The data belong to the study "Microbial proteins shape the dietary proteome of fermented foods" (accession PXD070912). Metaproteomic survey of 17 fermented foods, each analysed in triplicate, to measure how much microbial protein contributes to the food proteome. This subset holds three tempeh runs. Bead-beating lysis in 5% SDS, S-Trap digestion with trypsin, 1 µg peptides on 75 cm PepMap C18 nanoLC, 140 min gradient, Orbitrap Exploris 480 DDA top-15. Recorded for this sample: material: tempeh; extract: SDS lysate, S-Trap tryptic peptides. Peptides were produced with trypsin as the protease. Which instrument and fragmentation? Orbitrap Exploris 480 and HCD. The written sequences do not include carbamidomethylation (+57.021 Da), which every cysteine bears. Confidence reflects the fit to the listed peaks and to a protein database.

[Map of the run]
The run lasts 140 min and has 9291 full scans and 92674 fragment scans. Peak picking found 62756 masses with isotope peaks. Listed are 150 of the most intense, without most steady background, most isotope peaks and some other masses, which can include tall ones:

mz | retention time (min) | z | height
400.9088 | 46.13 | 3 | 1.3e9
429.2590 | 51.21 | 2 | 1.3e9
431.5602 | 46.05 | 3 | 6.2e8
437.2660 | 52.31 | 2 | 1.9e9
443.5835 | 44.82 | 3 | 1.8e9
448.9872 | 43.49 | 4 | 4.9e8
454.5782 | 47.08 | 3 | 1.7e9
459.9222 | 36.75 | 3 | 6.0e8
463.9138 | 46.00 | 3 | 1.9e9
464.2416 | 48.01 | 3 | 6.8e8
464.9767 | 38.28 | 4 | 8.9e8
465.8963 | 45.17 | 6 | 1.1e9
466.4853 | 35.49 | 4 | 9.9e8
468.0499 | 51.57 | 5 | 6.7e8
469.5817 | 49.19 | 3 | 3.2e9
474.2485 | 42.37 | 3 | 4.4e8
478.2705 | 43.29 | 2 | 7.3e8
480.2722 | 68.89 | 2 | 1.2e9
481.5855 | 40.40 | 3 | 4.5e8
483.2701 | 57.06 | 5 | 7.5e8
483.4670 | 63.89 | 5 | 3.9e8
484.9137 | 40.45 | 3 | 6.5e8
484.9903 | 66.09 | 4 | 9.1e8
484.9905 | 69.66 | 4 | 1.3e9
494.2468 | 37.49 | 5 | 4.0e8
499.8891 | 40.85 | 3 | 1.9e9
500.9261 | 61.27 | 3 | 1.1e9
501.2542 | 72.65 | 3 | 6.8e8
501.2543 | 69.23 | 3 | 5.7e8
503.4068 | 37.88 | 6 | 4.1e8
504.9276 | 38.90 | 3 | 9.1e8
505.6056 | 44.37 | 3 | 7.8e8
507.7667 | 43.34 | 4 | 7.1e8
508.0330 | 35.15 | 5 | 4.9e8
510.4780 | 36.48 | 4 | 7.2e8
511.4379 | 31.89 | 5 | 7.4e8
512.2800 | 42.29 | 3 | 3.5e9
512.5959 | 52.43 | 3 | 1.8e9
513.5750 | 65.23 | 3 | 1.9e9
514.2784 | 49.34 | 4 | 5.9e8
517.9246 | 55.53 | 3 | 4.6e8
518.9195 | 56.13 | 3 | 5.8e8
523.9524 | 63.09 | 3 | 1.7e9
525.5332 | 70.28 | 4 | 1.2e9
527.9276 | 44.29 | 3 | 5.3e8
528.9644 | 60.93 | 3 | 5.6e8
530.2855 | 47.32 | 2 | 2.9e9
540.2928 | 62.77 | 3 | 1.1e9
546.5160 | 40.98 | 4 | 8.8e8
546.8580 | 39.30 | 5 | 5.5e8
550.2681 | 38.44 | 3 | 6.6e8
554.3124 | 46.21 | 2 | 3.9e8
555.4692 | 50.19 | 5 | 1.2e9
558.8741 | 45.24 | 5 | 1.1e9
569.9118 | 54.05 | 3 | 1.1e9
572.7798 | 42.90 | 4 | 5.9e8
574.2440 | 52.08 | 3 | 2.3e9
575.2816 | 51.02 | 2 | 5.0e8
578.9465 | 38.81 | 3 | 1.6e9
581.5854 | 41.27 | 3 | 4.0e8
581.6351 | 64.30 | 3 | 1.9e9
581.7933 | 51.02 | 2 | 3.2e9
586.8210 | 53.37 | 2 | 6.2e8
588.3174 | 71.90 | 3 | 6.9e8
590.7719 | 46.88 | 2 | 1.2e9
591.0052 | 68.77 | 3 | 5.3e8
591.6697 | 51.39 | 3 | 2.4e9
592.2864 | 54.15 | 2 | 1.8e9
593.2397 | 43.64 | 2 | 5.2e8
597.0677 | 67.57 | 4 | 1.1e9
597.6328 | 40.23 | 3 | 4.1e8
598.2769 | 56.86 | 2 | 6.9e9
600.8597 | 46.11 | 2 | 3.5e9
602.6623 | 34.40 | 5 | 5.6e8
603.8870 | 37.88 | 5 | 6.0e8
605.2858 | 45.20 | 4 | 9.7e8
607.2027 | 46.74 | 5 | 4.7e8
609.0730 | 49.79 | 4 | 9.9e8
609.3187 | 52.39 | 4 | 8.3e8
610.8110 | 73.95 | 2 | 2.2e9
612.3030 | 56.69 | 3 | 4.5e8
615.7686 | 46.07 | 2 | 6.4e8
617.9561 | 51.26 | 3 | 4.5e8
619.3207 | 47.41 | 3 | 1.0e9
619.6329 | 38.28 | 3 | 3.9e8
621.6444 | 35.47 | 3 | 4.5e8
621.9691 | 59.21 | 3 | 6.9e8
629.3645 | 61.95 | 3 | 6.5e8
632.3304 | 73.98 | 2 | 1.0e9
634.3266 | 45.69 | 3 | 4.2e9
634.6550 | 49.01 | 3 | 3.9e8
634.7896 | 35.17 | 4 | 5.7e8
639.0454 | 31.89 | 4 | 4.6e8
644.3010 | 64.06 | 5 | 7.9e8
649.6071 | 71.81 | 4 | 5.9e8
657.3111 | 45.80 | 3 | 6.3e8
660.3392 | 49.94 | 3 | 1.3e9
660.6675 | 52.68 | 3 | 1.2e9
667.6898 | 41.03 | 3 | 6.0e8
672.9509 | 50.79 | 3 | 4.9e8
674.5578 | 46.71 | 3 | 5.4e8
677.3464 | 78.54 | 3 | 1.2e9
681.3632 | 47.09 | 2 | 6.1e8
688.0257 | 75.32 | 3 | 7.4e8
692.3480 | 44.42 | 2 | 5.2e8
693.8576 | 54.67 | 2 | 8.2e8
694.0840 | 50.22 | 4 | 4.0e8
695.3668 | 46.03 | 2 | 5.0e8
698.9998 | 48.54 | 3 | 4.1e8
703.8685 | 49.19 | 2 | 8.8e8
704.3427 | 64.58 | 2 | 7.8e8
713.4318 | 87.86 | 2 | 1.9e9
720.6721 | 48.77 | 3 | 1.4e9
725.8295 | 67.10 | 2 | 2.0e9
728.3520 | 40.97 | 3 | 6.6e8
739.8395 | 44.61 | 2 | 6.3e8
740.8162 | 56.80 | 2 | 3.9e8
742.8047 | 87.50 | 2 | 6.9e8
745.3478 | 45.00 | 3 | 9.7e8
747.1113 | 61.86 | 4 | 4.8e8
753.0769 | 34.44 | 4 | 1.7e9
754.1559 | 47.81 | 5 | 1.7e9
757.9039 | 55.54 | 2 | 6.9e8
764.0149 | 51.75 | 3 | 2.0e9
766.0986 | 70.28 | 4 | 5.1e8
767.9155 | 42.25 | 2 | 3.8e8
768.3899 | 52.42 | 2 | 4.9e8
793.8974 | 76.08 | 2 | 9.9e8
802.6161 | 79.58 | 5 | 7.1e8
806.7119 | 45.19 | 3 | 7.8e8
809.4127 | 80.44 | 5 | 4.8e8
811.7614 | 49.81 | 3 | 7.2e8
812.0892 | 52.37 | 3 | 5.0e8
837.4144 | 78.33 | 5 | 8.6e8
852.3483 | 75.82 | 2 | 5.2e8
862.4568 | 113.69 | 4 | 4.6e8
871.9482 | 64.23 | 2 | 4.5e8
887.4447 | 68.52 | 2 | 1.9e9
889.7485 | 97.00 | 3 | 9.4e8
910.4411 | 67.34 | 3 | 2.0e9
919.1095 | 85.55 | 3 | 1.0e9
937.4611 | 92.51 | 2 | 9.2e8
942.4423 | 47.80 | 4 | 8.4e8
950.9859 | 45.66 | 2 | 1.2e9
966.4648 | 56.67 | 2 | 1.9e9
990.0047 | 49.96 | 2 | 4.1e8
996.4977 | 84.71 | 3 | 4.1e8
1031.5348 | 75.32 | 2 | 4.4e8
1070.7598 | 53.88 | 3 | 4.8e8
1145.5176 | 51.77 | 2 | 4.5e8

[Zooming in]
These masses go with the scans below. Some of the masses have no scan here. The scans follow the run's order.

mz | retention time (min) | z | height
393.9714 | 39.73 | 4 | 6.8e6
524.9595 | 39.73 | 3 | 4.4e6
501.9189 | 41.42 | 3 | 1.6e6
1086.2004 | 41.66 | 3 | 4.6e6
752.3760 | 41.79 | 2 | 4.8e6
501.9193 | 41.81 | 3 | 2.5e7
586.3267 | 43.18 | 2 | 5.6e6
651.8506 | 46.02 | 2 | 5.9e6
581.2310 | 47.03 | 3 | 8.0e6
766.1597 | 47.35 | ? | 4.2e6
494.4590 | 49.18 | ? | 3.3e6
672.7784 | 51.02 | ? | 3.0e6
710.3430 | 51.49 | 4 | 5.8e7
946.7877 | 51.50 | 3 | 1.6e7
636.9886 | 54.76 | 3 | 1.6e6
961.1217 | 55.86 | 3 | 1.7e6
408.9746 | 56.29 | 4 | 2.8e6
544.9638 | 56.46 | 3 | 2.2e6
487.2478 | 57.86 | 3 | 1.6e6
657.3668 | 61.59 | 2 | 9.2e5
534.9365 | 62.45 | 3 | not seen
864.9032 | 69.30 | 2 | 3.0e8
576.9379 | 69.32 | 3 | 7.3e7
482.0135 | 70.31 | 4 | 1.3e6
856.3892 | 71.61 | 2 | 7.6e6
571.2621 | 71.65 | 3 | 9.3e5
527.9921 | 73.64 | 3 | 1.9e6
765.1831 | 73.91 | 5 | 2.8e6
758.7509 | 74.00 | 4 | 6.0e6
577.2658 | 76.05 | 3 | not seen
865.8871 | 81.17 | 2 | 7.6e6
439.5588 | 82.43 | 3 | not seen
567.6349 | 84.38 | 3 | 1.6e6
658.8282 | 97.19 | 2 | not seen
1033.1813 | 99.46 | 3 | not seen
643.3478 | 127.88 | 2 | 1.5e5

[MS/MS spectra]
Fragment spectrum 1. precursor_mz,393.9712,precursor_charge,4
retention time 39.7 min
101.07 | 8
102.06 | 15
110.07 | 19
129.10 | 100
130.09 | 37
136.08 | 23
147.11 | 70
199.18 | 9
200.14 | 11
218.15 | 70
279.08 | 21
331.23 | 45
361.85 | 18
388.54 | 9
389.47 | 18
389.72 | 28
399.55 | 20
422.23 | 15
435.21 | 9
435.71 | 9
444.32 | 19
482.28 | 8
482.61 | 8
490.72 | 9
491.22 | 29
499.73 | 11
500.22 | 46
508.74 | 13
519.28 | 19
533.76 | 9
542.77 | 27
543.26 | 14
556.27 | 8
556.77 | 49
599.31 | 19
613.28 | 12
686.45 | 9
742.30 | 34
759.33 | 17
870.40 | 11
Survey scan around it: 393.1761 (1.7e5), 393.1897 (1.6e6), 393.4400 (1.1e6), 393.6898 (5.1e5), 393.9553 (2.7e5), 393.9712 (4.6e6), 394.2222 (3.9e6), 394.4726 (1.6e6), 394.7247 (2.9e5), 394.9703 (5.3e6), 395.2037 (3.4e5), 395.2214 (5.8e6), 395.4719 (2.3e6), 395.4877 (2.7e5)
Assigned peaks: y1 +K = 147.11, y2 +A = 218.15, y3 +I = 331.23, y4 +L = 444.32, y6 +EI = 686.45, b6 = 759.33, b8^2 +KE = 508.74, y1-H2O = 129.10, y1-NH3 = 130.09, y2-H2O = 200.14, b6-NH3 = 742.30, b7-NH3 = 870.40, b7-H2O^2 = 435.21, b7-NH3^2 = 435.71, b8-H2O^2 = 499.73, b8-NH3^2 = 500.22, b9-H2O^2 = 556.27, b9-NH3^2 = 556.77, a1 = 101.07, precursor-H2O^4 = 389.47, precursor-NH3^4 = 389.72, imm E = 102.06
Best match: QSREEEKEILIAK (very high)

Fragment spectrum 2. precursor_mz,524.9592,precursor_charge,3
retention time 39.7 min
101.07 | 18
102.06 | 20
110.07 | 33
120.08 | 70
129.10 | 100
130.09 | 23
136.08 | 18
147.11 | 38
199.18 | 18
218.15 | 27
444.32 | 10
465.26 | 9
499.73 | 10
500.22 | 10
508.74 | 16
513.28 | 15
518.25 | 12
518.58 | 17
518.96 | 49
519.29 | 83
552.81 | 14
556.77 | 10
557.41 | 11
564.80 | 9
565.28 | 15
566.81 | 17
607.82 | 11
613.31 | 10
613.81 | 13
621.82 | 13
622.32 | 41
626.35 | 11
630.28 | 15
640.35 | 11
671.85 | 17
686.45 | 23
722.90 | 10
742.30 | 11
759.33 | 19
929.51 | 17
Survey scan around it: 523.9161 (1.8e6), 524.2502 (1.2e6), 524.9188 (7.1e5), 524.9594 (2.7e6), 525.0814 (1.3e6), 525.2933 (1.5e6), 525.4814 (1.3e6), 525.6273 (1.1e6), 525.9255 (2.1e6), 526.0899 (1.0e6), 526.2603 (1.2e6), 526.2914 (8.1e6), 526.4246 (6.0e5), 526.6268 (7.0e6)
Same neutral mass as scan 1, at another charge and at about the same time. The peaks in common include that scan's b6, b8^2, y1, y2, y4 and y6.
Assigned peaks: y1 +K = 147.11, y2 +A = 218.15, y4 +LI = 444.32, y5 +I = 557.41, y6 +E = 686.45, y12^2 = 722.90, b5 = 630.28, b6 +E = 759.33, b8^2 +KE = 508.74, b9^2 +I = 565.28, b10^2 +L = 621.82, y1-H2O = 129.10, y1-NH3 = 130.09, b6-NH3 = 742.30, b8-H2O^2 = 499.73, b8-NH3^2 = 500.22, b9-NH3^2 = 556.77, b10-NH3^2 = 613.31, a1 = 101.07, precursor-H2O^3 = 518.96, precursor-NH3^3 = 519.29, imm E = 102.06, b10-NH3^2+i = 613.81
Best match: QSREEEKEILIAK (very high)

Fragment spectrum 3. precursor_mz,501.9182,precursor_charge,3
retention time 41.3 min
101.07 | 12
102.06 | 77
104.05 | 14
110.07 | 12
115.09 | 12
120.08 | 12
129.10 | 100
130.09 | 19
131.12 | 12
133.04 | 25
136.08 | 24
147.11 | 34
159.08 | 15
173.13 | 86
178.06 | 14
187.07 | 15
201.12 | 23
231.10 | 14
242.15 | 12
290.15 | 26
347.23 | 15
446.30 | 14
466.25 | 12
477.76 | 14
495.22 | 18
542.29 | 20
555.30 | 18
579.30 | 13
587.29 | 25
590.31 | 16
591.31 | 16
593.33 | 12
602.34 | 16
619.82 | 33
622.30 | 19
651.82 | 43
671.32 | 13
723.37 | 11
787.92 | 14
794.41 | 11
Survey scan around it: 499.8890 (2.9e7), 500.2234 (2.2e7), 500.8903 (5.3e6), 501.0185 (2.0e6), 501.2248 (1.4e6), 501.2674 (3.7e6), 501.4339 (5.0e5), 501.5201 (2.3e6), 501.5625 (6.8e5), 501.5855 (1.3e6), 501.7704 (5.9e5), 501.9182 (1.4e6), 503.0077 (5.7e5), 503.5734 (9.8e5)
Assigned peaks: y1 +K = 147.11, y6 = 723.37, y7 +A = 794.41, b5 = 579.30, b5^2 = 290.15, y1-H2O = 129.10, y1-NH3 = 130.09, imm Q = 101.07, imm E = 102.06, imm M = 104.05, imm H = 110.07, imm Y = 136.08
Best match: RHVADMAEYVGQK (high)

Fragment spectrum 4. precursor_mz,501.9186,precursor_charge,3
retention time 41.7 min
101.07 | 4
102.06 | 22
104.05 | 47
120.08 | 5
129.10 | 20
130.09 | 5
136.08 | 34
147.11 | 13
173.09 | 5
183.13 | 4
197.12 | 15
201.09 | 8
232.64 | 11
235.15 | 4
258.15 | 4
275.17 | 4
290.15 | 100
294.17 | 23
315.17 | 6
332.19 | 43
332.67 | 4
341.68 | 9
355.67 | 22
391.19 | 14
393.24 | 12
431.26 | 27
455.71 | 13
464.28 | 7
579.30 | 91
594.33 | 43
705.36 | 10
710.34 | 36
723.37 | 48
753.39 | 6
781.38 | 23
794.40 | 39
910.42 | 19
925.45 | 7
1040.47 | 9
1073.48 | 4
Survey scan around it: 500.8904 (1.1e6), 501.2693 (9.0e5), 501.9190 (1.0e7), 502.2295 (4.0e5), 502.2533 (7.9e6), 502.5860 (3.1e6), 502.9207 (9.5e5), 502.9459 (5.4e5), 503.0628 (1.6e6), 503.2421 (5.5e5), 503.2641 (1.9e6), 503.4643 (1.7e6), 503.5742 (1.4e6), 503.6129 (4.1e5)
Same precursor as scan 3 and at about the same time. Shared peaks include scan 3's b5, b5^2, y1, y6 and y7.
Assigned peaks: y1 +K = 147.11, y2 +Q = 275.17, y3 +G = 332.19, y4 +V = 431.26, y5 +Y = 594.33, y6 +E = 723.37, y7 +A = 794.40, y8 +M = 925.45, y9 +D = 1040.47, b2 +RH = 294.17, b3 +V = 393.24, b3^2 = 197.12, b4 +A = 464.28, b4^2 = 232.64, b5 +D = 579.30, b5^2 = 290.15, b6 +M = 710.34, b6^2 = 355.67, b7 +A = 781.38, b7^2 = 391.19, b8 +E = 910.42, b8^2 = 455.71, b9 +Y = 1073.48, y1-H2O = 129.10, y1-NH3 = 130.09, y2-NH3 = 258.15, y3-NH3 = 315.17, y6-H2O = 705.36, a7 = 753.39, internal AE-CO = 173.09, internal AE = 201.09, imm Q = 101.07, imm E = 102.06, imm M = 104.05, imm Y = 136.08
Best match: RHVADMAEYVGQK (very high)

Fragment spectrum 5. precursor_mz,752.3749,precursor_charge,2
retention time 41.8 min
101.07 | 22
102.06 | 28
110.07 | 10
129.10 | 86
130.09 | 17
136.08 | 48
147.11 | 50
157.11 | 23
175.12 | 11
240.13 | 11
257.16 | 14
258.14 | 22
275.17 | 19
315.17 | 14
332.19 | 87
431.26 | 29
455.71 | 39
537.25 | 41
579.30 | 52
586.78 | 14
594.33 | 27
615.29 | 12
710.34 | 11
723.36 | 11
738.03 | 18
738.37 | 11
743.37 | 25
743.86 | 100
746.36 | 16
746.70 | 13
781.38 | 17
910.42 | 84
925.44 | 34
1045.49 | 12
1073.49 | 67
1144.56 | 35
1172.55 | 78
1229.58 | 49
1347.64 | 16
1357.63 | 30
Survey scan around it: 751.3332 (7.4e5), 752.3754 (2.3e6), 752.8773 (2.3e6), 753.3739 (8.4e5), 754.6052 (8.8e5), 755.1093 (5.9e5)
The same neutral mass as scan 4, in a different charge state and at about the same time. The peaks in common include that scan's b8^2, b9, y1, y2, y3, y4, y5 and y8.
Assigned peaks: y1 +K = 147.11, y2 +Q = 275.17, y3 +G = 332.19, y4 +V = 431.26, y5 +Y = 594.33, y8 +MAE = 925.44, y12 = 1347.64, b5 = 579.30, b6 +M = 710.34, b7 +A = 781.38, b8 +E = 910.42, b8^2 = 455.71, b9 +Y = 1073.49, b9^2 = 537.25, b10 +V = 1172.55, b10^2 = 586.78, b11 +G = 1229.58, b11^2 = 615.29, b12 +Q = 1357.63, y1-H2O = 129.10, y1-NH3 = 130.09, y2-H2O = 257.16, y2-NH3 = 258.14, y3-NH3 = 315.17, a9 = 1045.49, a10 = 1144.56, precursor-H2O^2 = 743.37, precursor-NH3^2 = 743.86, imm Q = 101.07, imm E = 102.06, imm H = 110.07, imm Y = 136.08
Best match: RHVADMAEYVGQK (very high)

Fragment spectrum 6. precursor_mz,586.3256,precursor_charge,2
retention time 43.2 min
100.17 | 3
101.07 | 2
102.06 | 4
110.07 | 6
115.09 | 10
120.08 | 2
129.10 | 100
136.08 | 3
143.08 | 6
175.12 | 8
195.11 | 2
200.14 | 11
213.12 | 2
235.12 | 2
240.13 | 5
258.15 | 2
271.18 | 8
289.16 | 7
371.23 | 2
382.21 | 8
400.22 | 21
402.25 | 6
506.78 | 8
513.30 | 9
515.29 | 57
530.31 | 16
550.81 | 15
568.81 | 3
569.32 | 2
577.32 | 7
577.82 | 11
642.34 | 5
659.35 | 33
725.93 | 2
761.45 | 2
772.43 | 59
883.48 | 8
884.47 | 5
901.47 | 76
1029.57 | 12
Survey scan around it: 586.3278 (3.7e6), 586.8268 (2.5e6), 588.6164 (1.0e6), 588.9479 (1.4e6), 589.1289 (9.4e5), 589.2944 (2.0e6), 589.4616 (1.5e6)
Assigned peaks: y1 +R = 175.12, y2 +N = 289.16, y3 +L = 402.25, y4 +Q = 530.31, y5 +E = 659.35, y6 +L = 772.43, y7 +E = 901.47, y8 +K = 1029.57, y8^2 = 515.29, y9^2 +A = 550.81, b2 +AA = 143.08, b3 +K = 271.18, b4 +E = 400.22, b5 +L = 513.30, b6 +E = 642.34, y8-NH3^2 = 506.78, b4-H2O = 382.21, a2 = 115.09, precursor-H2O^2 = 577.32, precursor-NH3^2 = 577.82, internal AK = 200.14, internal KE-H2O = 240.13, internal KE = 258.15, imm Q = 101.07, imm E = 102.06
Best match: AAKELEQLNR (very high)

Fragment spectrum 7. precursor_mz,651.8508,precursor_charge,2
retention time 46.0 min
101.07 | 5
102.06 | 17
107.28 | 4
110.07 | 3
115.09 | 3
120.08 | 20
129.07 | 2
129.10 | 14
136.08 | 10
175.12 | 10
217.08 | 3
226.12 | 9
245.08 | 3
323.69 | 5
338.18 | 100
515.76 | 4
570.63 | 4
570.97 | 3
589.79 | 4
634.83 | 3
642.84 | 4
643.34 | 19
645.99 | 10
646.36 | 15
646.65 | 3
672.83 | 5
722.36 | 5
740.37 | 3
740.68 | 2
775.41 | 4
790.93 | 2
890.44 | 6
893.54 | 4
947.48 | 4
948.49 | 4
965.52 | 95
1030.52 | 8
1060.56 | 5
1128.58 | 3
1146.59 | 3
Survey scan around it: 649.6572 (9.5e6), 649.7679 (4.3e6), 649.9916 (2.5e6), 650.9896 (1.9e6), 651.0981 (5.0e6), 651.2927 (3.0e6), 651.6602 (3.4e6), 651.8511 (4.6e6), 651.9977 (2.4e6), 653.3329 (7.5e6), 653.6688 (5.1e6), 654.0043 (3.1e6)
Assigned peaks: y1 +R = 175.12, y2 +Y = 338.18, b2 +PQ = 226.12, b8 = 965.52, b9 +Y = 1128.58, y7-NH3 = 947.48, y8-NH3 = 1060.56, b8-NH3 = 948.49, precursor-H2O^2 = 642.84, precursor-NH3^2 = 643.34, imm Q = 101.07, imm Y = 136.08
Best match: PQLQNLRDYR (low)

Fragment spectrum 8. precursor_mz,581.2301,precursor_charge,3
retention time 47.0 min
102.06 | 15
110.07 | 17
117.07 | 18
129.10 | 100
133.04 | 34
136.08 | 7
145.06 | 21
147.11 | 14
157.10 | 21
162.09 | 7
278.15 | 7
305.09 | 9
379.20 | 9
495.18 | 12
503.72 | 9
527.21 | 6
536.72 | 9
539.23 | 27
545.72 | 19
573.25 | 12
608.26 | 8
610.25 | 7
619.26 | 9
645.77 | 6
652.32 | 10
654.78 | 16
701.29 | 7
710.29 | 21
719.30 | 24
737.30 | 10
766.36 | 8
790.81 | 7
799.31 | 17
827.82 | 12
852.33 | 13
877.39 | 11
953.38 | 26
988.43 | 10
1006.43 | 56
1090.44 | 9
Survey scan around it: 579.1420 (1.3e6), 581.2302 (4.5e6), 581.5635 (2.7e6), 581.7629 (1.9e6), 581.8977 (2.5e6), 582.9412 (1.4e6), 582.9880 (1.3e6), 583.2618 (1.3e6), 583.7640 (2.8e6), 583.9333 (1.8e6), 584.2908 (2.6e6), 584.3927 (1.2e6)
Assigned peaks: y3 +CCR = 495.18, y4 +L = 608.26, y5 +E = 737.30, y6 +D = 852.33, y7 +T = 953.38, y8 +H = 1090.44, y8^2 = 545.72, y9^2 +F = 619.26, y10^2 +A = 654.78, y11^2 +E = 719.30, y12^2 +C = 799.31, y13^2 +G = 827.82, b2 +SG = 145.06, b3 +C = 305.09, y8-H2O^2 = 536.72, y9-H2O^2 = 610.25, y10-H2O^2 = 645.77, y11-H2O^2 = 710.29, y12-NH3^2 = 790.81, a2 = 117.07, imm E = 102.06, imm H = 110.07, imm C(cam) = 133.04
Best match: SGCEAFHTDELCCR (very high)

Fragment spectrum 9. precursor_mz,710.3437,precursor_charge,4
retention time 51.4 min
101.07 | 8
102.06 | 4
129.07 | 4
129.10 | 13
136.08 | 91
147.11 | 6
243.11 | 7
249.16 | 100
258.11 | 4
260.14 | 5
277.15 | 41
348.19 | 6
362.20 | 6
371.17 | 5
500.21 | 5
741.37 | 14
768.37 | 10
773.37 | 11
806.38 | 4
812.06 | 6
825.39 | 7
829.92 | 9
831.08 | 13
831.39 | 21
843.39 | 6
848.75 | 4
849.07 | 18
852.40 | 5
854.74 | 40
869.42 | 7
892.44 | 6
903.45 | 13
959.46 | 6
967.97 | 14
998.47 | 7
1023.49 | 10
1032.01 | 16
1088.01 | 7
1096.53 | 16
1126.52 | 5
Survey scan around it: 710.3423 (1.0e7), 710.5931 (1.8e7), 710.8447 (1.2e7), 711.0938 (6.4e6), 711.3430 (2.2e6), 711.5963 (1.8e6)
Assigned peaks: y1 +K = 147.11, y3 +SQ = 362.20, y7 = 741.37, y8 +Q = 869.42, y9 +E = 998.47, y10 +Q = 1126.52, y13^2 +KYQ = 773.37, y14^2 +L = 829.92, y15^2 +F = 903.45, y16^2 +E = 967.97, y17^2 +Q = 1032.01, y18^2 +E = 1096.53, y20^3 +NQ = 812.06, y22^3 +AG = 854.74, y23^3 +L = 892.44, b2 +YL = 277.15, b3 +A = 348.19, y1-H2O = 129.10, y8-NH3 = 852.40, y16-NH3^2 = 959.46, y17-NH3^2 = 1023.49, y18-NH3^2 = 1088.01, a2 = 249.16, internal AG = 129.07, internal NQ = 243.11, internal QE = 258.11, internal AGNQ = 371.17, internal NQEQ = 500.21, imm Q = 101.07, imm E = 102.06, imm Y = 136.08
Best match: YLAGNQEQEFLKYQQEQGGHQSQK (very high)

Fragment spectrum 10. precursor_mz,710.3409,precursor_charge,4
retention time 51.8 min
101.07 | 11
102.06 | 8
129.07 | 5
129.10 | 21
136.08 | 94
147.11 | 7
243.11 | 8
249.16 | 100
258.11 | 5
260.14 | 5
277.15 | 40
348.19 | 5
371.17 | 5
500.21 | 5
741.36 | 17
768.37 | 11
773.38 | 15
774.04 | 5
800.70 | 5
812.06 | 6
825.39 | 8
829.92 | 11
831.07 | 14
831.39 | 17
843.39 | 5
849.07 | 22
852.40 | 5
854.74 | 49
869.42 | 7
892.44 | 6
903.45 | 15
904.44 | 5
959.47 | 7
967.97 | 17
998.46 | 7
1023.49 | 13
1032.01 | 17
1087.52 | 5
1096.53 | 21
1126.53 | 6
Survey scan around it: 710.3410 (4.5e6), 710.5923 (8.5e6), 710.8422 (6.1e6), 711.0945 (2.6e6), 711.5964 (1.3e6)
The same precursor as scan 9 and at about the same time. The peaks in common include scan 9's y14^2, y15^2, y16^2, y17^2, y18^2, y20^3, y22^3 and y23^3.
Assigned peaks: y1 +K = 147.11, y7 = 741.36, y8 +Q = 869.42, y9 +E = 998.46, y10 +Q = 1126.53, y13^2 +KYQ = 773.38, y14^2 +L = 829.92, y15^2 +F = 903.45, y16^2 +E = 967.97, y17^2 +Q = 1032.01, y18^2 +E = 1096.53, y19^3 +Q = 774.04, y20^3 +N = 812.06, y21^3 +G = 831.07, y22^3 +A = 854.74, y23^3 +L = 892.44, b2 +YL = 277.15, b3 +A = 348.19, y1-H2O = 129.10, y8-NH3 = 852.40, y16-NH3^2 = 959.47, y17-NH3^2 = 1023.49, y18-H2O^2 = 1087.52, a2 = 249.16, internal AG = 129.07, internal NQ = 243.11, internal QE = 258.11, internal NQEQ = 500.21, imm Q = 101.07, imm E = 102.06, imm Y = 136.08
Best match: YLAGNQEQEFLKYQQEQGGHQSQK (very high)

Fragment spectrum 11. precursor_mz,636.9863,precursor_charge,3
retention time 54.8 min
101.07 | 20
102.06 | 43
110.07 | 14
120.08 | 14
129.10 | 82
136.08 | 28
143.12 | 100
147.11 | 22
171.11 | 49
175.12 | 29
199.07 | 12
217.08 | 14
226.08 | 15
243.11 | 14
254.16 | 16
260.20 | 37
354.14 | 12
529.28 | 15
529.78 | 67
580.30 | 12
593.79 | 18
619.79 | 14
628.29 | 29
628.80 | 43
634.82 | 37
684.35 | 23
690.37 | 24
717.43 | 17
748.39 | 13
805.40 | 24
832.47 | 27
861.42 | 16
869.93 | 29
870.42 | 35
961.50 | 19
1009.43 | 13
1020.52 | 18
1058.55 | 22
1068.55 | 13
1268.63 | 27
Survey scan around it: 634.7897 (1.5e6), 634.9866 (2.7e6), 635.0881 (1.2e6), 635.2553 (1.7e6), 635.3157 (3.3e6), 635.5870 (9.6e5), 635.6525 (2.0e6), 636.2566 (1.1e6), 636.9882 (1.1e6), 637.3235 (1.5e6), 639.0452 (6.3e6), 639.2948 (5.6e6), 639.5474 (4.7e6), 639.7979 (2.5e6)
Assigned peaks: y1 +K = 147.11, y2 +L = 260.20, y8 = 1068.55, y10 +AE = 1268.63, y10^2 = 634.82, y11^2 +V = 684.35, y13^2 +NQ = 805.40, y14^2 +E = 869.93, b2 +AV = 171.11, y1-H2O = 129.10, a2 = 143.12, imm Q = 101.07, imm E = 102.06, imm Y = 136.08, y14^2+i = 870.42
Best match: AVENQVAENYYRPDLK (very high)

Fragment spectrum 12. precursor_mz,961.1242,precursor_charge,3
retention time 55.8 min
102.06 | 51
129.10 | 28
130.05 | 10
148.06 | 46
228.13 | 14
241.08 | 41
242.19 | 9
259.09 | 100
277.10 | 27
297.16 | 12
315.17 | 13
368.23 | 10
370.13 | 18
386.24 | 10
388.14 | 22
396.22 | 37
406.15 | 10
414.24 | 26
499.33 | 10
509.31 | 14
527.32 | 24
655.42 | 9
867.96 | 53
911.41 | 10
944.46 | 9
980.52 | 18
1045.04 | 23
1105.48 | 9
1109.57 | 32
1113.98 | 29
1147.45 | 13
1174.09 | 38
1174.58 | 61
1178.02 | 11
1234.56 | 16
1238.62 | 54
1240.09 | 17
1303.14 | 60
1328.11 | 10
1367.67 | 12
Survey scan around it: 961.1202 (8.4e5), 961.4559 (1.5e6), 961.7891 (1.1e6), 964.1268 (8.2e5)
Assigned peaks: y1 +E = 148.06, y2 +E = 277.10, y3 +E = 406.15, y9 = 1147.45, y18^2 = 1113.98, y19^2 +K = 1178.02, y20^2 +I = 1234.56, b3 +GGL = 228.13, b4 +S = 315.17, b5 +V = 414.24, b6 +I = 527.32, b7 +K = 655.42, b16^2 = 867.96, b18^2 +PQ = 980.52, b19^2 +E = 1045.04, b20^2 +E = 1109.57, b21^2 +E = 1174.09, b22^2 +E = 1238.62, b23^2 +E = 1303.14, b24^2 +E = 1367.67, y1-H2O = 130.05, y2-H2O = 259.09, y3-H2O = 388.14, b4-H2O = 297.16, b5-H2O = 396.22, b6-H2O = 509.31, b8-NH3^2 = 368.23, a5 = 386.24, a6 = 499.33, internal IK = 242.19, imm E = 102.06, b21^2+i = 1174.58
Best match: GGLSVIKPPTDEQQQRPQEEEEEEE (very high)

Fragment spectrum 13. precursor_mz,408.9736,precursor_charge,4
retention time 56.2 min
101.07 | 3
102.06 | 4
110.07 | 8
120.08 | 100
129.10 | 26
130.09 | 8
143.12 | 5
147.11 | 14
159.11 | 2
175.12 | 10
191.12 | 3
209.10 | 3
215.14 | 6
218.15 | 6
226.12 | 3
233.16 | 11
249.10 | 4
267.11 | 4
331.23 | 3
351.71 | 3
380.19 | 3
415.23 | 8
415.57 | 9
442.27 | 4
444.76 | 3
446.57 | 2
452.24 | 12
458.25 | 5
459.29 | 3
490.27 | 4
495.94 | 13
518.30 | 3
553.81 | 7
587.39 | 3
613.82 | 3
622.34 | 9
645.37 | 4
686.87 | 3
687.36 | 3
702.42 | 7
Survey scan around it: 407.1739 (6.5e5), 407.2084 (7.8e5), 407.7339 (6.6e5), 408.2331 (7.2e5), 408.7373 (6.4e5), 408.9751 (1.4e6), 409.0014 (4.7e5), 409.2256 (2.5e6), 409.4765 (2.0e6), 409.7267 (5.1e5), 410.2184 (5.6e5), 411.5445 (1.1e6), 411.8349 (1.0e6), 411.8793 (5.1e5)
Assigned peaks: y1 +K = 147.11, y2 +A = 218.15, y3 +I = 331.23, y4 +Q = 459.29, y5 +K = 587.39, y6 +D = 702.42, y6^2 = 351.71, y8^2 +SV = 444.76, y9^2 +F = 518.30, y10^2 +A = 553.81, y11^2 +H = 622.34, y11^3 = 415.23, y12^2 +E = 686.87, y12^3 = 458.25, y13^3 +L = 495.94, y1-H2O = 129.10, y1-NH3 = 130.09, y4-NH3 = 442.27, y11-NH3^2 = 613.82, a2 = 233.16, internal HA = 209.10, internal EH-H2O = 249.10, internal EH = 267.11, internal LEH = 380.19, imm Q = 101.07, imm E = 102.06, imm H = 110.07, imm F = 120.08, y11^3+i = 415.57, y12^2+i = 687.36
Best match: FLEHAFSVDKQIAK (very high)

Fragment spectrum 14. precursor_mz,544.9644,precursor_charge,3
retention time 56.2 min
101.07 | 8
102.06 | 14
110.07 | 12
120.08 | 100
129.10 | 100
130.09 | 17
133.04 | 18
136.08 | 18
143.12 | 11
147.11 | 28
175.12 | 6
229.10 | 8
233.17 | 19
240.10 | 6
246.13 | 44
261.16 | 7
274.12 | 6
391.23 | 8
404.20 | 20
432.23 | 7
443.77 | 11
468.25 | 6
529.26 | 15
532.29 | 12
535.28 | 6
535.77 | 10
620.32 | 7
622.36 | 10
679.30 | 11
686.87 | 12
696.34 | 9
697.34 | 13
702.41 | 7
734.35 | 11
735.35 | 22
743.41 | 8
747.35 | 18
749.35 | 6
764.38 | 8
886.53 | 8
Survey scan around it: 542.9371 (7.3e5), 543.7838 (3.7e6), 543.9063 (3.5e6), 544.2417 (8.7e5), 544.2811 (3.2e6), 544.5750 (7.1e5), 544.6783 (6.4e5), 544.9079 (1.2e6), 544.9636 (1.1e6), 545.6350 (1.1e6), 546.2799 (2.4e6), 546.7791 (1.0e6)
The same neutral mass as scan 13, in a different charge state and at about the same time. Recurring here: scan 13's y1, y6 and y12^2.
Assigned peaks: y1 +K = 147.11, y6 = 702.41, y12^2 = 686.87, y13^2 +L = 743.41, b2 +FL = 261.16, y1-H2O = 129.10, y1-NH3 = 130.09, a2 = 233.17, imm Q = 101.07, imm E = 102.06, imm H = 110.07, imm F = 120.08
Best match: FLEHAFSVDKQIAK (high)

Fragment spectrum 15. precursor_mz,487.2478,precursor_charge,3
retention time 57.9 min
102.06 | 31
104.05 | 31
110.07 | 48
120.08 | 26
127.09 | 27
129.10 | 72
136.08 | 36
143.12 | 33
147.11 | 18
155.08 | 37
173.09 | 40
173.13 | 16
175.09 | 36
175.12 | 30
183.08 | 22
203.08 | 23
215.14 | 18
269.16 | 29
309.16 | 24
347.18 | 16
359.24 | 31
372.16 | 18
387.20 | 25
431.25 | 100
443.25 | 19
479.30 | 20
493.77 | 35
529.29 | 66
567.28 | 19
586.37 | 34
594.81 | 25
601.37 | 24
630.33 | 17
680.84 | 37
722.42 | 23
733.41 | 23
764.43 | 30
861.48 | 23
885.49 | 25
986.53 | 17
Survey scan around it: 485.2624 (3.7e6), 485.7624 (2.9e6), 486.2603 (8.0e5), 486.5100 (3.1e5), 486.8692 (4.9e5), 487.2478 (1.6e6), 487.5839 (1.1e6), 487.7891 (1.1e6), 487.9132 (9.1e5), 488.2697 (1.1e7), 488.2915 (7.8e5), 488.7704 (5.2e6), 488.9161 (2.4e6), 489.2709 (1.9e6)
Assigned peaks: y2 +HI = 269.16, y4 +PI = 479.30, y6 +DK = 722.42, y7 +Y = 885.49, y7^2 = 443.25, y8 +T = 986.53, y8^2 = 493.77, y9^2 +A = 529.29, y10^2 +M = 594.81, y11^2 +A = 630.33, b2-H2O = 183.08, a1 = 102.06, a2 = 173.09, imm M = 104.05, imm H = 110.07, imm Y = 136.08
Best match: EAAMATYDKPIHI (very high)

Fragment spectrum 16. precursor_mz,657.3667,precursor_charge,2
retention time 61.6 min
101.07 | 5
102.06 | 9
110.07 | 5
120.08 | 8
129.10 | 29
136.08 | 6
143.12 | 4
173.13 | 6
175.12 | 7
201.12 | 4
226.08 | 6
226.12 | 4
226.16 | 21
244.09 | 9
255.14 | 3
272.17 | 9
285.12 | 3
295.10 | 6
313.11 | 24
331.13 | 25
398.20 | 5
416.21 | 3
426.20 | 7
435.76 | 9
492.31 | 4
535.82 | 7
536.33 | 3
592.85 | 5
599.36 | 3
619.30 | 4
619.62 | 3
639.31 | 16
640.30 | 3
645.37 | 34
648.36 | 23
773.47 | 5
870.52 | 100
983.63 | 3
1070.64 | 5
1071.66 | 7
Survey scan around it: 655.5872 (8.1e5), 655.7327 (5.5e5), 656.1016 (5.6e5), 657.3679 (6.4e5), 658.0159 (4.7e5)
Assigned peaks: y1 +R = 175.12, y2 +P = 272.17, y5 +PYL = 645.37, y6 +K = 773.47, y7 +P = 870.52, y7^2 = 435.76, y8^2 +L = 492.31, y9 +S = 1070.64, y9^2 = 535.82, y10^2 +N = 592.85, b2 +EN = 244.09, b3 +S = 331.13, y2-NH3 = 255.14, b2-H2O = 226.08, b3-H2O = 313.11, b4-H2O = 426.20, a1 = 102.06, precursor-H2O^2 = 648.36, internal SL-CO = 173.13, internal SL = 201.12, internal PK = 226.16, internal PKPYL = 599.36, imm Y = 136.08
Best match: ENSLPKPYLPR (very high)

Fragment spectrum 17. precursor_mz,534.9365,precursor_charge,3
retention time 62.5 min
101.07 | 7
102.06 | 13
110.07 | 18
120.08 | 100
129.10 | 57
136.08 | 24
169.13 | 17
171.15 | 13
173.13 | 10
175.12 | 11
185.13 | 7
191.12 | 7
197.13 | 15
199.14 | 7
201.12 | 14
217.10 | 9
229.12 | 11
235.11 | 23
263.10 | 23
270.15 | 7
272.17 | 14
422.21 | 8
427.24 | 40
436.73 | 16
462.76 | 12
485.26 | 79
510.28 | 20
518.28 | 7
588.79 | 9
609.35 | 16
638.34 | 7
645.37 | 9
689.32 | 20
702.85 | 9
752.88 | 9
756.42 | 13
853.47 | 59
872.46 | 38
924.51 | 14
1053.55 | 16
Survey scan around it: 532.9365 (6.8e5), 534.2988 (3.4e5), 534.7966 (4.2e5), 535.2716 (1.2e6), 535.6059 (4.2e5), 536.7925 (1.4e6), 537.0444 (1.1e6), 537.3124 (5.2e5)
Assigned peaks: y1 +R = 175.12, y2 +P = 272.17, y4 +TH = 510.28, y5 +V = 609.35, y6 +F = 756.42, y7 +P = 853.47, y7^2 = 427.24, y8 +A = 924.51, y8^2 = 462.76, y9 +E = 1053.55, b2 +FD = 263.10, y9-H2O^2 = 518.28, a2 = 235.11, internal TV-CO = 173.13, internal TV = 201.12, internal VE = 229.12, imm E = 102.06, imm H = 110.07, imm F = 120.08
Best match: FDSTVEAPFVTHPR (very high)

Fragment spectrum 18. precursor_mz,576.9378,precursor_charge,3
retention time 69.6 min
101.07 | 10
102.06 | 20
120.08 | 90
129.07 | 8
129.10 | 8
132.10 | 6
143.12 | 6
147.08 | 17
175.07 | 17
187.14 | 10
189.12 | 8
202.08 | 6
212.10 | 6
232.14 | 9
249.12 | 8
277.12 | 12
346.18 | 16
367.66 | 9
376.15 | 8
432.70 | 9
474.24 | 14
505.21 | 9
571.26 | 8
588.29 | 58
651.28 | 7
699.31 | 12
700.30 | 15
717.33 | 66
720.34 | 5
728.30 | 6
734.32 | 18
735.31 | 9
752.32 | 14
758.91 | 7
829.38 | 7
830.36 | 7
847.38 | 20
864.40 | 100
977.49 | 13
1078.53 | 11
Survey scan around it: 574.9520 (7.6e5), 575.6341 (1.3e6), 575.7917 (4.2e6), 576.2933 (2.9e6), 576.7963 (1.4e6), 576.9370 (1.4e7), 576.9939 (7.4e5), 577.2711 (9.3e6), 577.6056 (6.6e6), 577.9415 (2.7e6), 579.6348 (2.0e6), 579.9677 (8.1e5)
Assigned peaks: y2 +GR = 232.14, y3 +N = 346.18, y4 +Q = 474.24, y5 +N = 588.29, y6 +E = 717.33, y7 +F = 864.40, y7^2 = 432.70, y8 +L = 977.49, y9 +T = 1078.53, b2 +SS = 175.07, b4 +NS = 376.15, b6 +FQ = 651.28, b7 +T = 752.32, y6-NH3 = 700.30, b5-H2O = 505.21, b7-H2O = 734.32, a2 = 147.08, precursor-NH3^3 = 571.26, internal SN = 202.08, internal FE-CO = 249.12, internal FE = 277.12, imm Q = 101.07, imm E = 102.06, imm F = 120.08
Best match: SSNSFQTLFENQNGR (very high)

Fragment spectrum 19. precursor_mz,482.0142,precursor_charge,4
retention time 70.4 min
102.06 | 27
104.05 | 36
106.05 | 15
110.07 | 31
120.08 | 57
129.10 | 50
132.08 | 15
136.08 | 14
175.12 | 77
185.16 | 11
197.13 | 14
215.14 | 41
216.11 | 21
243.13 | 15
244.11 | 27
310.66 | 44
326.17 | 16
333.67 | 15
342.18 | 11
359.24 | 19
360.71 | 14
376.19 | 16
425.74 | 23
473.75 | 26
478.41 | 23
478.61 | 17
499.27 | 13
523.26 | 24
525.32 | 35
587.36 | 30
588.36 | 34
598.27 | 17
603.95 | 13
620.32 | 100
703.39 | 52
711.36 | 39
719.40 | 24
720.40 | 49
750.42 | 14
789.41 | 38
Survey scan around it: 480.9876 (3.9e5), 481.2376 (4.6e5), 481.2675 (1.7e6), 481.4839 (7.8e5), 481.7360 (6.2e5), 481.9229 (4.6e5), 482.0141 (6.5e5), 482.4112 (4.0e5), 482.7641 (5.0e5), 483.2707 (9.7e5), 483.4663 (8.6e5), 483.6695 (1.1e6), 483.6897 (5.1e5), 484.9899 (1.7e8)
Assigned peaks: nothing assigned
Best match: unknown

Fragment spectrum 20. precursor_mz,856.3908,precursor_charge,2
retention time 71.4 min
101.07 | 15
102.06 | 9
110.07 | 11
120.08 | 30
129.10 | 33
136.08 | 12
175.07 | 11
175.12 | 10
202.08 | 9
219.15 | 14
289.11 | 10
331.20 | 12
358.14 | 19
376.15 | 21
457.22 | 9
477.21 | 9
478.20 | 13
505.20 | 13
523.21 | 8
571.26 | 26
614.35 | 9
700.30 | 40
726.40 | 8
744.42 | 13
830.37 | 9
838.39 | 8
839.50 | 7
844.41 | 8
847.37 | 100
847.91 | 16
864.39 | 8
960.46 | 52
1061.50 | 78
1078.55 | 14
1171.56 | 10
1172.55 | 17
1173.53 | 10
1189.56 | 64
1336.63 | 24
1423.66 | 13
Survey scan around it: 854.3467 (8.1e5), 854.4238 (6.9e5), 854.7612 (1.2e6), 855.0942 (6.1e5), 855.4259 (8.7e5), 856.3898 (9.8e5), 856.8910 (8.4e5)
Assigned peaks: y1 +R = 175.12, y4 +QN[-17.0265]G = 457.22, y5 +N = 571.26, y6 +E = 700.30, y7 +F = 847.37, y8 +L = 960.46, y9 +T = 1061.50, y10 +Q = 1189.56, y11 +F = 1336.63, y12 +S = 1423.66, b2 +SS = 175.07, b3 +N = 289.11, b4 +S = 376.15, y10-H2O = 1171.56, y10-NH3 = 1172.55, b4-H2O = 358.14, b5-H2O = 505.20, internal SN = 202.08, internal NSFQ = 477.21, imm Q = 101.07, imm E = 102.06, imm F = 120.08
Best match: SSNSFQTLFENQN[-17.0265]GR (low) / SSNSFQTLFENQ[-17.0265]NGR (very low) / SSNSFQTLFEN[-17.0265]QNGR (very low)

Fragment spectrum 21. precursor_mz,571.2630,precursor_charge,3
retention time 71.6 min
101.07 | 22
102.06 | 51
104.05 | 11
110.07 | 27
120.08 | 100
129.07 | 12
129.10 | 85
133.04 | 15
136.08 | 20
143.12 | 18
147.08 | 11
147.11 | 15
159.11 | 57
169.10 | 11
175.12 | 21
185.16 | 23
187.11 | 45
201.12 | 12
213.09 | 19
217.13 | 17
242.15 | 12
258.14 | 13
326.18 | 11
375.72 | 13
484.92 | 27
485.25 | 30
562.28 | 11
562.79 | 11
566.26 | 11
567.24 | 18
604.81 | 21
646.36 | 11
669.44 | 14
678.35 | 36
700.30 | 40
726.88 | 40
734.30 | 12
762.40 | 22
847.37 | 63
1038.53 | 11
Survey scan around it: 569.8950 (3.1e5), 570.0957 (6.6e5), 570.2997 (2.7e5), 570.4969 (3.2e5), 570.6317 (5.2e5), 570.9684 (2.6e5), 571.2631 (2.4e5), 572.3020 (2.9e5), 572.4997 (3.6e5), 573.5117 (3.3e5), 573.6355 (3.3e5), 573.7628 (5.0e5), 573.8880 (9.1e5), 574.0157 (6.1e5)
Assigned peaks: y1 +R = 175.12, y6 = 700.30, y7 +F = 847.37, b7-H2O = 734.30, a2 = 147.08, imm Q = 101.07, imm E = 102.06, imm F = 120.08
Best match: SSNSFQTLFENQN[-17.0265]GR (very low) / SSNSFQTLFEN[-17.0265]QNGR (very low) / SSNSFQTLFENQ[-17.0265]NGR (very low)

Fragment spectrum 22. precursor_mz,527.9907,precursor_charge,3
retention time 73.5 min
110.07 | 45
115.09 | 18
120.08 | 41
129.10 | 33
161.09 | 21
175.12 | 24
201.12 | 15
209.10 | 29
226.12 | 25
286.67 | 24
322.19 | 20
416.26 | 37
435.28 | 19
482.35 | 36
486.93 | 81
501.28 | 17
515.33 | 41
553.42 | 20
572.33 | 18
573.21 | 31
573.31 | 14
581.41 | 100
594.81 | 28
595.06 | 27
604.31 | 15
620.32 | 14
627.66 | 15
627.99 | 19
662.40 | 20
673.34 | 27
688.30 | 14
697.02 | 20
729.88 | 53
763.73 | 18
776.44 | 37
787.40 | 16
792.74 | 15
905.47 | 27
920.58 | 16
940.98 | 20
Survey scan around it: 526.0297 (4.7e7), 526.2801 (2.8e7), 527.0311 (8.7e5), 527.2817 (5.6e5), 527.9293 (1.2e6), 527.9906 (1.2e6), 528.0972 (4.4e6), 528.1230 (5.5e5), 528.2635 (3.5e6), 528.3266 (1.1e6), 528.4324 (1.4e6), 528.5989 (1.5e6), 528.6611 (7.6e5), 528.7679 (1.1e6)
Assigned peaks: y1 +R = 175.12, y4 +VAA = 416.26, y5 +V = 515.33, y6 +F = 662.40, y7 +N = 776.44, y9^2 +PQ = 501.28, b4 = 482.35, b5 +V = 581.41, b8 +PQN = 920.58, b2-NH3^2 = 120.08, a5 = 553.42
Best match: RVLIVPQNFVVAAR (very high)

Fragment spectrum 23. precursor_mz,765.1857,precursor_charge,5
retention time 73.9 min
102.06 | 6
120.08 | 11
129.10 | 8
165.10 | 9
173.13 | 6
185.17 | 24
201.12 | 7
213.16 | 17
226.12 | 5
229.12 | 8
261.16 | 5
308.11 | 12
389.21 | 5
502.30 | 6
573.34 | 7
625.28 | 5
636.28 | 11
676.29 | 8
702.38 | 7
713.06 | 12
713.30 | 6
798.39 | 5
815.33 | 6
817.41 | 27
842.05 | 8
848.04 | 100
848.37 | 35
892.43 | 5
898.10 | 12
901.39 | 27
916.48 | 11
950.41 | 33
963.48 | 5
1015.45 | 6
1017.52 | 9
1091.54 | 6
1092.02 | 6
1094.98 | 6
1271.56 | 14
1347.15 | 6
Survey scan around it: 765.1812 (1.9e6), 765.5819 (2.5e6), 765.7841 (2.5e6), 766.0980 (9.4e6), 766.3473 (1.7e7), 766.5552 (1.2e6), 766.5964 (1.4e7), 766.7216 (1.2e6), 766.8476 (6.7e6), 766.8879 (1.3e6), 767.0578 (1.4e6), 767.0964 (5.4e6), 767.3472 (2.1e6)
Assigned peaks: y2 +NK = 261.16, y3 +Q = 389.21, y4 +I = 502.30, y5 +A = 573.34, y6 +E = 702.38, y7 +D = 817.41, y8 +V = 916.48, y9 +T = 1017.52, b2 +LD = 229.12, b9 = 1015.45, b19^2 = 1091.54, b21^3 +PN = 798.39, b24^3 +LEG = 898.10, y1-H2O = 129.10, a2 = 201.12, imm E = 102.06
Best match: LDSQVYGDHTSQITKEHLEPNLEGLTVDEAIQNK (high)

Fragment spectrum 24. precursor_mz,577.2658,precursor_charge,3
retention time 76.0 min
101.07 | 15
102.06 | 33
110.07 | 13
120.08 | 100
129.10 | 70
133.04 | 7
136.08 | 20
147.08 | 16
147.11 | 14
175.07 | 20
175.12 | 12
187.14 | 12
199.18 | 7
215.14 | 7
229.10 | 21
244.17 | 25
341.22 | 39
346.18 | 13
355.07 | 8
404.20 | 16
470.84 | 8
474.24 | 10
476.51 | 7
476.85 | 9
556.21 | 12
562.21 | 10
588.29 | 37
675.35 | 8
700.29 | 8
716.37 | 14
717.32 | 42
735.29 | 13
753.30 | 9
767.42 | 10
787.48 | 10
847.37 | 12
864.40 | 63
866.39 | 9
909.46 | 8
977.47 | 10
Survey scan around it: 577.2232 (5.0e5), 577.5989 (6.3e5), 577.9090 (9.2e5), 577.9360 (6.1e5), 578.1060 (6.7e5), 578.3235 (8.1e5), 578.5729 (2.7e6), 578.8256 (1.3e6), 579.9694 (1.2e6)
Compared with scan 18, the neutral mass is about 0.98 Da heavier. The peaks in common include that scan's b2, y3, y4, y5, y6 and y7. Moved by the same mass: that scan's b7 to 753.30.
Assigned peaks: y1 +R = 175.12, y3 +NG = 346.18, y4 +Q = 474.24, y5 +N = 588.29, y6 +E = 717.32, y7 +F = 864.40, b2 +SS = 175.07, b7 = 753.30, b8 +L = 866.39, y6-NH3 = 700.29, y7-NH3 = 847.37, b7-H2O = 735.29, a2 = 147.08, internal TL-CO = 187.14, internal TL = 215.14, imm Q = 101.07, imm E = 102.06, imm F = 120.08
Best match: SSN[+0.9840]SFQTLFENQNGR (moderate) / SSNSFQ[+0.9840]TLFENQNGR (very low)

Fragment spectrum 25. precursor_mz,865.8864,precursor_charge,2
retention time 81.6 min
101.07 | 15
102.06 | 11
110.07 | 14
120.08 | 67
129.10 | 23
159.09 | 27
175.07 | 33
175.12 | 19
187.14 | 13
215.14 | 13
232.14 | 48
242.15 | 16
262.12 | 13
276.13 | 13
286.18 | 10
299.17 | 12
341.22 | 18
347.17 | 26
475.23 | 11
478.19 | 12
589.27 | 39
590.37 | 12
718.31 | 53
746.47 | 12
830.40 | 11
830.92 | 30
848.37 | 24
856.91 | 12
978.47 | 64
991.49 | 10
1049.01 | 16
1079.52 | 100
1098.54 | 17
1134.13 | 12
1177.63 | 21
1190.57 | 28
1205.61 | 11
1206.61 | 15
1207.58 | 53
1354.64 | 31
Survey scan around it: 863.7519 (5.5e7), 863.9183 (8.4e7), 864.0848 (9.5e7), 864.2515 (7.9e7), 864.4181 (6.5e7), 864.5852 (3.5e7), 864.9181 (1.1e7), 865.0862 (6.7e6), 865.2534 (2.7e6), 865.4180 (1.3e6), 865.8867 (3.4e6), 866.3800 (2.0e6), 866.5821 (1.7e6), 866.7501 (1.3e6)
Assigned peaks: y1 +R = 175.12, y2 +G = 232.14, y3 +N[+0.9840] = 347.17, y4 +Q = 475.23, y5 +N = 589.27, y6 +E = 718.31, y8 +LF = 978.47, y9 +T = 1079.52, y10 +Q = 1207.58, y11 +F = 1354.64, b2 +SS = 175.07, internal TL-CO = 187.14, internal TL = 215.14, internal FQ = 276.13, internal N[+0.9840]SFQ = 478.19, imm Q = 101.07, imm E = 102.06, imm F = 120.08
Best match: SSN[+0.9840]SFQTLFENQN[+0.9840]GR (very high)

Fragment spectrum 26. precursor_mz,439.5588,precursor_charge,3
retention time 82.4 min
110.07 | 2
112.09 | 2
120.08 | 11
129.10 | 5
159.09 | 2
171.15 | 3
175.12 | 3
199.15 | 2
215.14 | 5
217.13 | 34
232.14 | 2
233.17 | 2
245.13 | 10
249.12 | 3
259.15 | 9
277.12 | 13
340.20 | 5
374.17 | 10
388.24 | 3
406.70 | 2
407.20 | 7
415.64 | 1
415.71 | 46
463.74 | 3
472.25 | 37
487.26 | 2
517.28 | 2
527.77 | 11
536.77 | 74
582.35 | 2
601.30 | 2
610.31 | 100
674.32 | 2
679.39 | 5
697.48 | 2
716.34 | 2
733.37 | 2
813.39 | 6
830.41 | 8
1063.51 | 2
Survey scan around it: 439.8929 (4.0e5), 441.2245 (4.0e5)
Assigned peaks: y1 +R = 175.12, y2 +G = 232.14, y3 +R = 388.24, y4 +E = 517.28, y4^2 = 259.15, y6 +SE = 733.37, y7 +P = 830.41, y7^2 = 415.71, y8^2 +L = 472.25, y9^2 +E = 536.77, y10^2 +F = 610.31, b2 +PF = 245.13, b3 +E = 374.17, b4 +L = 487.26, y6-NH3 = 716.34, y7-NH3 = 813.39, y7-NH3^2 = 407.20, y8-NH3^2 = 463.74, y9-H2O^2 = 527.77, y10-H2O^2 = 601.30, a2 = 217.13, internal FE-CO = 249.12, internal FE = 277.12, imm R-NH3 = 112.09, imm F = 120.08
Best match: PFELPSEERGR (very high)

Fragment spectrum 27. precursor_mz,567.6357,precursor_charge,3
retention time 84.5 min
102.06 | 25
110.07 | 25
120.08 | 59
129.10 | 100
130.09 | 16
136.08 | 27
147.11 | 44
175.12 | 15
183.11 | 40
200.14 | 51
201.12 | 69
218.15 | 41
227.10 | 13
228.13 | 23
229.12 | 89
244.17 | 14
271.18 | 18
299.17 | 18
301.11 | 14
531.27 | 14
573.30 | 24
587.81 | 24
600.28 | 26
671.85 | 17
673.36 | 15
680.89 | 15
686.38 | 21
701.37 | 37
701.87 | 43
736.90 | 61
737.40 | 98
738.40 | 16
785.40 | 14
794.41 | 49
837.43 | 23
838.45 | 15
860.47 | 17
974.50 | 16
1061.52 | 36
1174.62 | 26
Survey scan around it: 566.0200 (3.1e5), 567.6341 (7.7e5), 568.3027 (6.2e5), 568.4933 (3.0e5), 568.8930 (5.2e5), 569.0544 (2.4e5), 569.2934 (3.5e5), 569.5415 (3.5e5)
Assigned peaks: y1 +K = 147.11, y2 +A = 218.15, y7 = 837.43, y8 +H = 974.50, y9 +S = 1061.52, y9^2 = 531.27, y10 +L = 1174.62, y10^2 = 587.81, y13^2 +GGI = 701.37, y14^2 +A = 736.90, y15^2 +D = 794.41, b2 +LD = 229.12, y1-H2O = 129.10, y1-NH3 = 130.09, y2-H2O = 200.14, y15-H2O^2 = 785.40, a2 = 201.12, internal GGI = 228.13, internal AGGI = 299.17, internal DAGG = 301.11, imm E = 102.06, imm H = 110.07, imm F = 120.08, y13^2+i = 701.87, y14^2+i = 737.40
Best match: LDAGGILSHTFELEAK (low) / LDAGGIISHTFELEAK (low)

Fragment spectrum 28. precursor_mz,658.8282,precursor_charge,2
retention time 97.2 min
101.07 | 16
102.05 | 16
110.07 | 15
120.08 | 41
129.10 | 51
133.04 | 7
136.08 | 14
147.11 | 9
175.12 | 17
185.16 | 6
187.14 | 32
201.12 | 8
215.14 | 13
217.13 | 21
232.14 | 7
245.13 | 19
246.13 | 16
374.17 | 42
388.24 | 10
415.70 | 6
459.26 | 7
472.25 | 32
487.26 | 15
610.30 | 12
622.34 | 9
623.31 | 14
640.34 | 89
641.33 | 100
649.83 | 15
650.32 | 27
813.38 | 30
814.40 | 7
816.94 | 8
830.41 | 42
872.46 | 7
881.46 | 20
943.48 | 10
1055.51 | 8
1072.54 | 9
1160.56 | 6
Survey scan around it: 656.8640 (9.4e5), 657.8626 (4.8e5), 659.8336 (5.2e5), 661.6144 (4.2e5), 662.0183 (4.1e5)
Same neutral mass as scan 26, in a different charge state, but 15 min later. The peaks in common include that scan's b4, y1, y2, y3, y7, y7^2, y8^2 and y10^2.
Assigned peaks: y1 +R = 175.12, y2 +G = 232.14, y3 +R = 388.24, y7 = 830.41, y7^2 = 415.70, y8 +L = 943.48, y8^2 = 472.25, y9 +E = 1072.54, y10^2 +F = 610.30, b2 +PF = 245.13, b3 +E = 374.17, b4 +L = 487.26, y7-NH3 = 813.38, y9-NH3 = 1055.51, a2 = 217.13, a4 = 459.26, precursor-H2O^2 = 649.83, precursor-NH3^2 = 650.32, imm E = 102.05, imm F = 120.08
Best match: PFELPSEERGR (high)

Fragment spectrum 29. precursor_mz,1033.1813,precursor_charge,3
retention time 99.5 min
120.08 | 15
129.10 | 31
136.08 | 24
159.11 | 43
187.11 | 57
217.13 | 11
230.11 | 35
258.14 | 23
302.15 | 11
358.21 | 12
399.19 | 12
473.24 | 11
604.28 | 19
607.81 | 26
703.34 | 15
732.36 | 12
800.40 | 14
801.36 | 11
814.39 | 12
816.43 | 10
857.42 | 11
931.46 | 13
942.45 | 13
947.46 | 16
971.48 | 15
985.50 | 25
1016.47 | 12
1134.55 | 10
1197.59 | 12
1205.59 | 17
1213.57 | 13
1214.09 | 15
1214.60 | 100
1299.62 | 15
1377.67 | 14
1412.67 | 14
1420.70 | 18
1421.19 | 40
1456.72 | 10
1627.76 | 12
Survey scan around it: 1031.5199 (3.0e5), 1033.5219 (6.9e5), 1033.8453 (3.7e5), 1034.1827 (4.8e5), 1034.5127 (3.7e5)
Assigned peaks: y2 +PN = 230.11, y3 +K = 358.21, y4 +D = 473.24, y5 +M = 604.28, y6 +V = 703.34, y7 +L = 816.43, y8 +D = 931.46, y11 +PSV = 1214.60, y11^2 = 607.81, y12 +Y = 1377.67, y21^2 = 1213.57, y25^2 = 1420.70, y25^3 = 947.46, b2 +SV = 187.11, b3 +A = 258.14, b17^2 = 942.45, y11-NH3 = 1197.59, b8-H2O = 814.39, a2 = 159.11, internal PFG = 302.15, internal PSVD = 399.19, imm F = 120.08, imm Y = 136.08, y25^2+i = 1421.19
Best match: SVAPFGLCFNSNKINAYPSVDLVMDKPN (high)

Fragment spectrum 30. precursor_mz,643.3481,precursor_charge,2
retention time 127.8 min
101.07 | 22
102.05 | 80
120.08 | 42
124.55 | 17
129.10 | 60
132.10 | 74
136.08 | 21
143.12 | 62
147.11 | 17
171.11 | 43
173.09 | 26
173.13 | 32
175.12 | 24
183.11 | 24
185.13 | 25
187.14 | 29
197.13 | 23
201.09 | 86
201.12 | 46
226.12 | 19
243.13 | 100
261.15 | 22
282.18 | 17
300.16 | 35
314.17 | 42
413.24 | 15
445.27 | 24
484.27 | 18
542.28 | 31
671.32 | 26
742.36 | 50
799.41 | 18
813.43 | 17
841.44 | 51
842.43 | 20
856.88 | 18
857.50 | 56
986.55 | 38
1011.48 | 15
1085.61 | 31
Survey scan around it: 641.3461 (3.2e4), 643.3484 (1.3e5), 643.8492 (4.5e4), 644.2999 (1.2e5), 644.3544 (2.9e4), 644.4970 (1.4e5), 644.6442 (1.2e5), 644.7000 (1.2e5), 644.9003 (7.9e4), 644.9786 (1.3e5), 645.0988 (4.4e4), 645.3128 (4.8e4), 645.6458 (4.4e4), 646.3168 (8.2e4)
Assigned peaks: y1 +L = 132.10, y2 +E = 261.15, y4 +LA = 445.27, y8 = 857.50, y9 +E = 986.55, b2 +GL = 171.11, b3 +E = 300.16, b5 +EL = 542.28, b6 +E = 671.32, b7 +A = 742.36, b8 +V = 841.44, y2-H2O = 243.13, y3-H2O = 314.17, a2 = 143.12, internal EA-CO = 173.09, internal LA = 185.13, internal EA = 201.09, internal LEAV = 413.24, imm E = 102.05
Best match: GLEELEAVLAEL (very high)

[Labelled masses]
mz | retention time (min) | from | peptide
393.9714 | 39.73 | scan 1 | QSREEEKEILIAK
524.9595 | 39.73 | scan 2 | QSREEEKEILIAK
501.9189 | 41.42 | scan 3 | RHVADMAEYVGQK
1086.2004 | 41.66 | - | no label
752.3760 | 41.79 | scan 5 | RHVADMAEYVGQK
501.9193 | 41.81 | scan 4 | RHVADMAEYVGQK
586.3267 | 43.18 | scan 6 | AAKELEQLNR
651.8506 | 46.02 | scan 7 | PQLQNLRDYR (only a guess)
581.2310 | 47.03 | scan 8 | SGCEAFHTDELCCR
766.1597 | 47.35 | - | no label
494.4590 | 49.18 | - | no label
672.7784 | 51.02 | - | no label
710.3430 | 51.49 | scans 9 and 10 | YLAGNQEQEFLKYQQEQGGHQSQK
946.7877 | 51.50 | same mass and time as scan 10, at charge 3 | YLAGNQEQEFLKYQQEQGGHQSQK
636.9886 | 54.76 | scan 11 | AVENQVAENYYRPDLK
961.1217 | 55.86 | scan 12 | GGLSVIKPPTDEQQQRPQEEEEEEE
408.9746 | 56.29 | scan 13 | FLEHAFSVDKQIAK
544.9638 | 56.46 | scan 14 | FLEHAFSVDKQIAK
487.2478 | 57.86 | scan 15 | EAAMATYDKPIHI
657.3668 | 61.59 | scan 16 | ENSLPKPYLPR
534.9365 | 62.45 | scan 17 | FDSTVEAPFVTHPR
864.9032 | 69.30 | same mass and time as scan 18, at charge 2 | SSNSFQTLFENQNGR
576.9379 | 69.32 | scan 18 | SSNSFQTLFENQNGR
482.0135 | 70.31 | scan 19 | no label
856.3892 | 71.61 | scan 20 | SSNSFQTLFENQN[-17.0265]GR (only a guess)
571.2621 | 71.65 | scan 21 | SSNSFQTLFENQN[-17.0265]GR (only a guess)
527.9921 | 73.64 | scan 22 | RVLIVPQNFVVAAR
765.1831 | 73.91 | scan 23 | LDSQVYGDHTSQITKEHLEPNLEGLTVDEAIQNK
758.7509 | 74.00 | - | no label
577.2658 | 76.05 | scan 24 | SSN[+0.9840]SFQTLFENQNGR (site uncertain)
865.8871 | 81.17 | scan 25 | SSN[+0.9840]SFQTLFENQN[+0.9840]GR
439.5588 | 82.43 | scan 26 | PFELPSEERGR
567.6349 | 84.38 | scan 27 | LDAGGILSHTFELEAK (I or L uncertain)
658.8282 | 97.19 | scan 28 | PFELPSEERGR
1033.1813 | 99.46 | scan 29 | SVAPFGLCFNSNKINAYPSVDLVMDKPN
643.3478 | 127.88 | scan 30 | GLEELEAVLAEL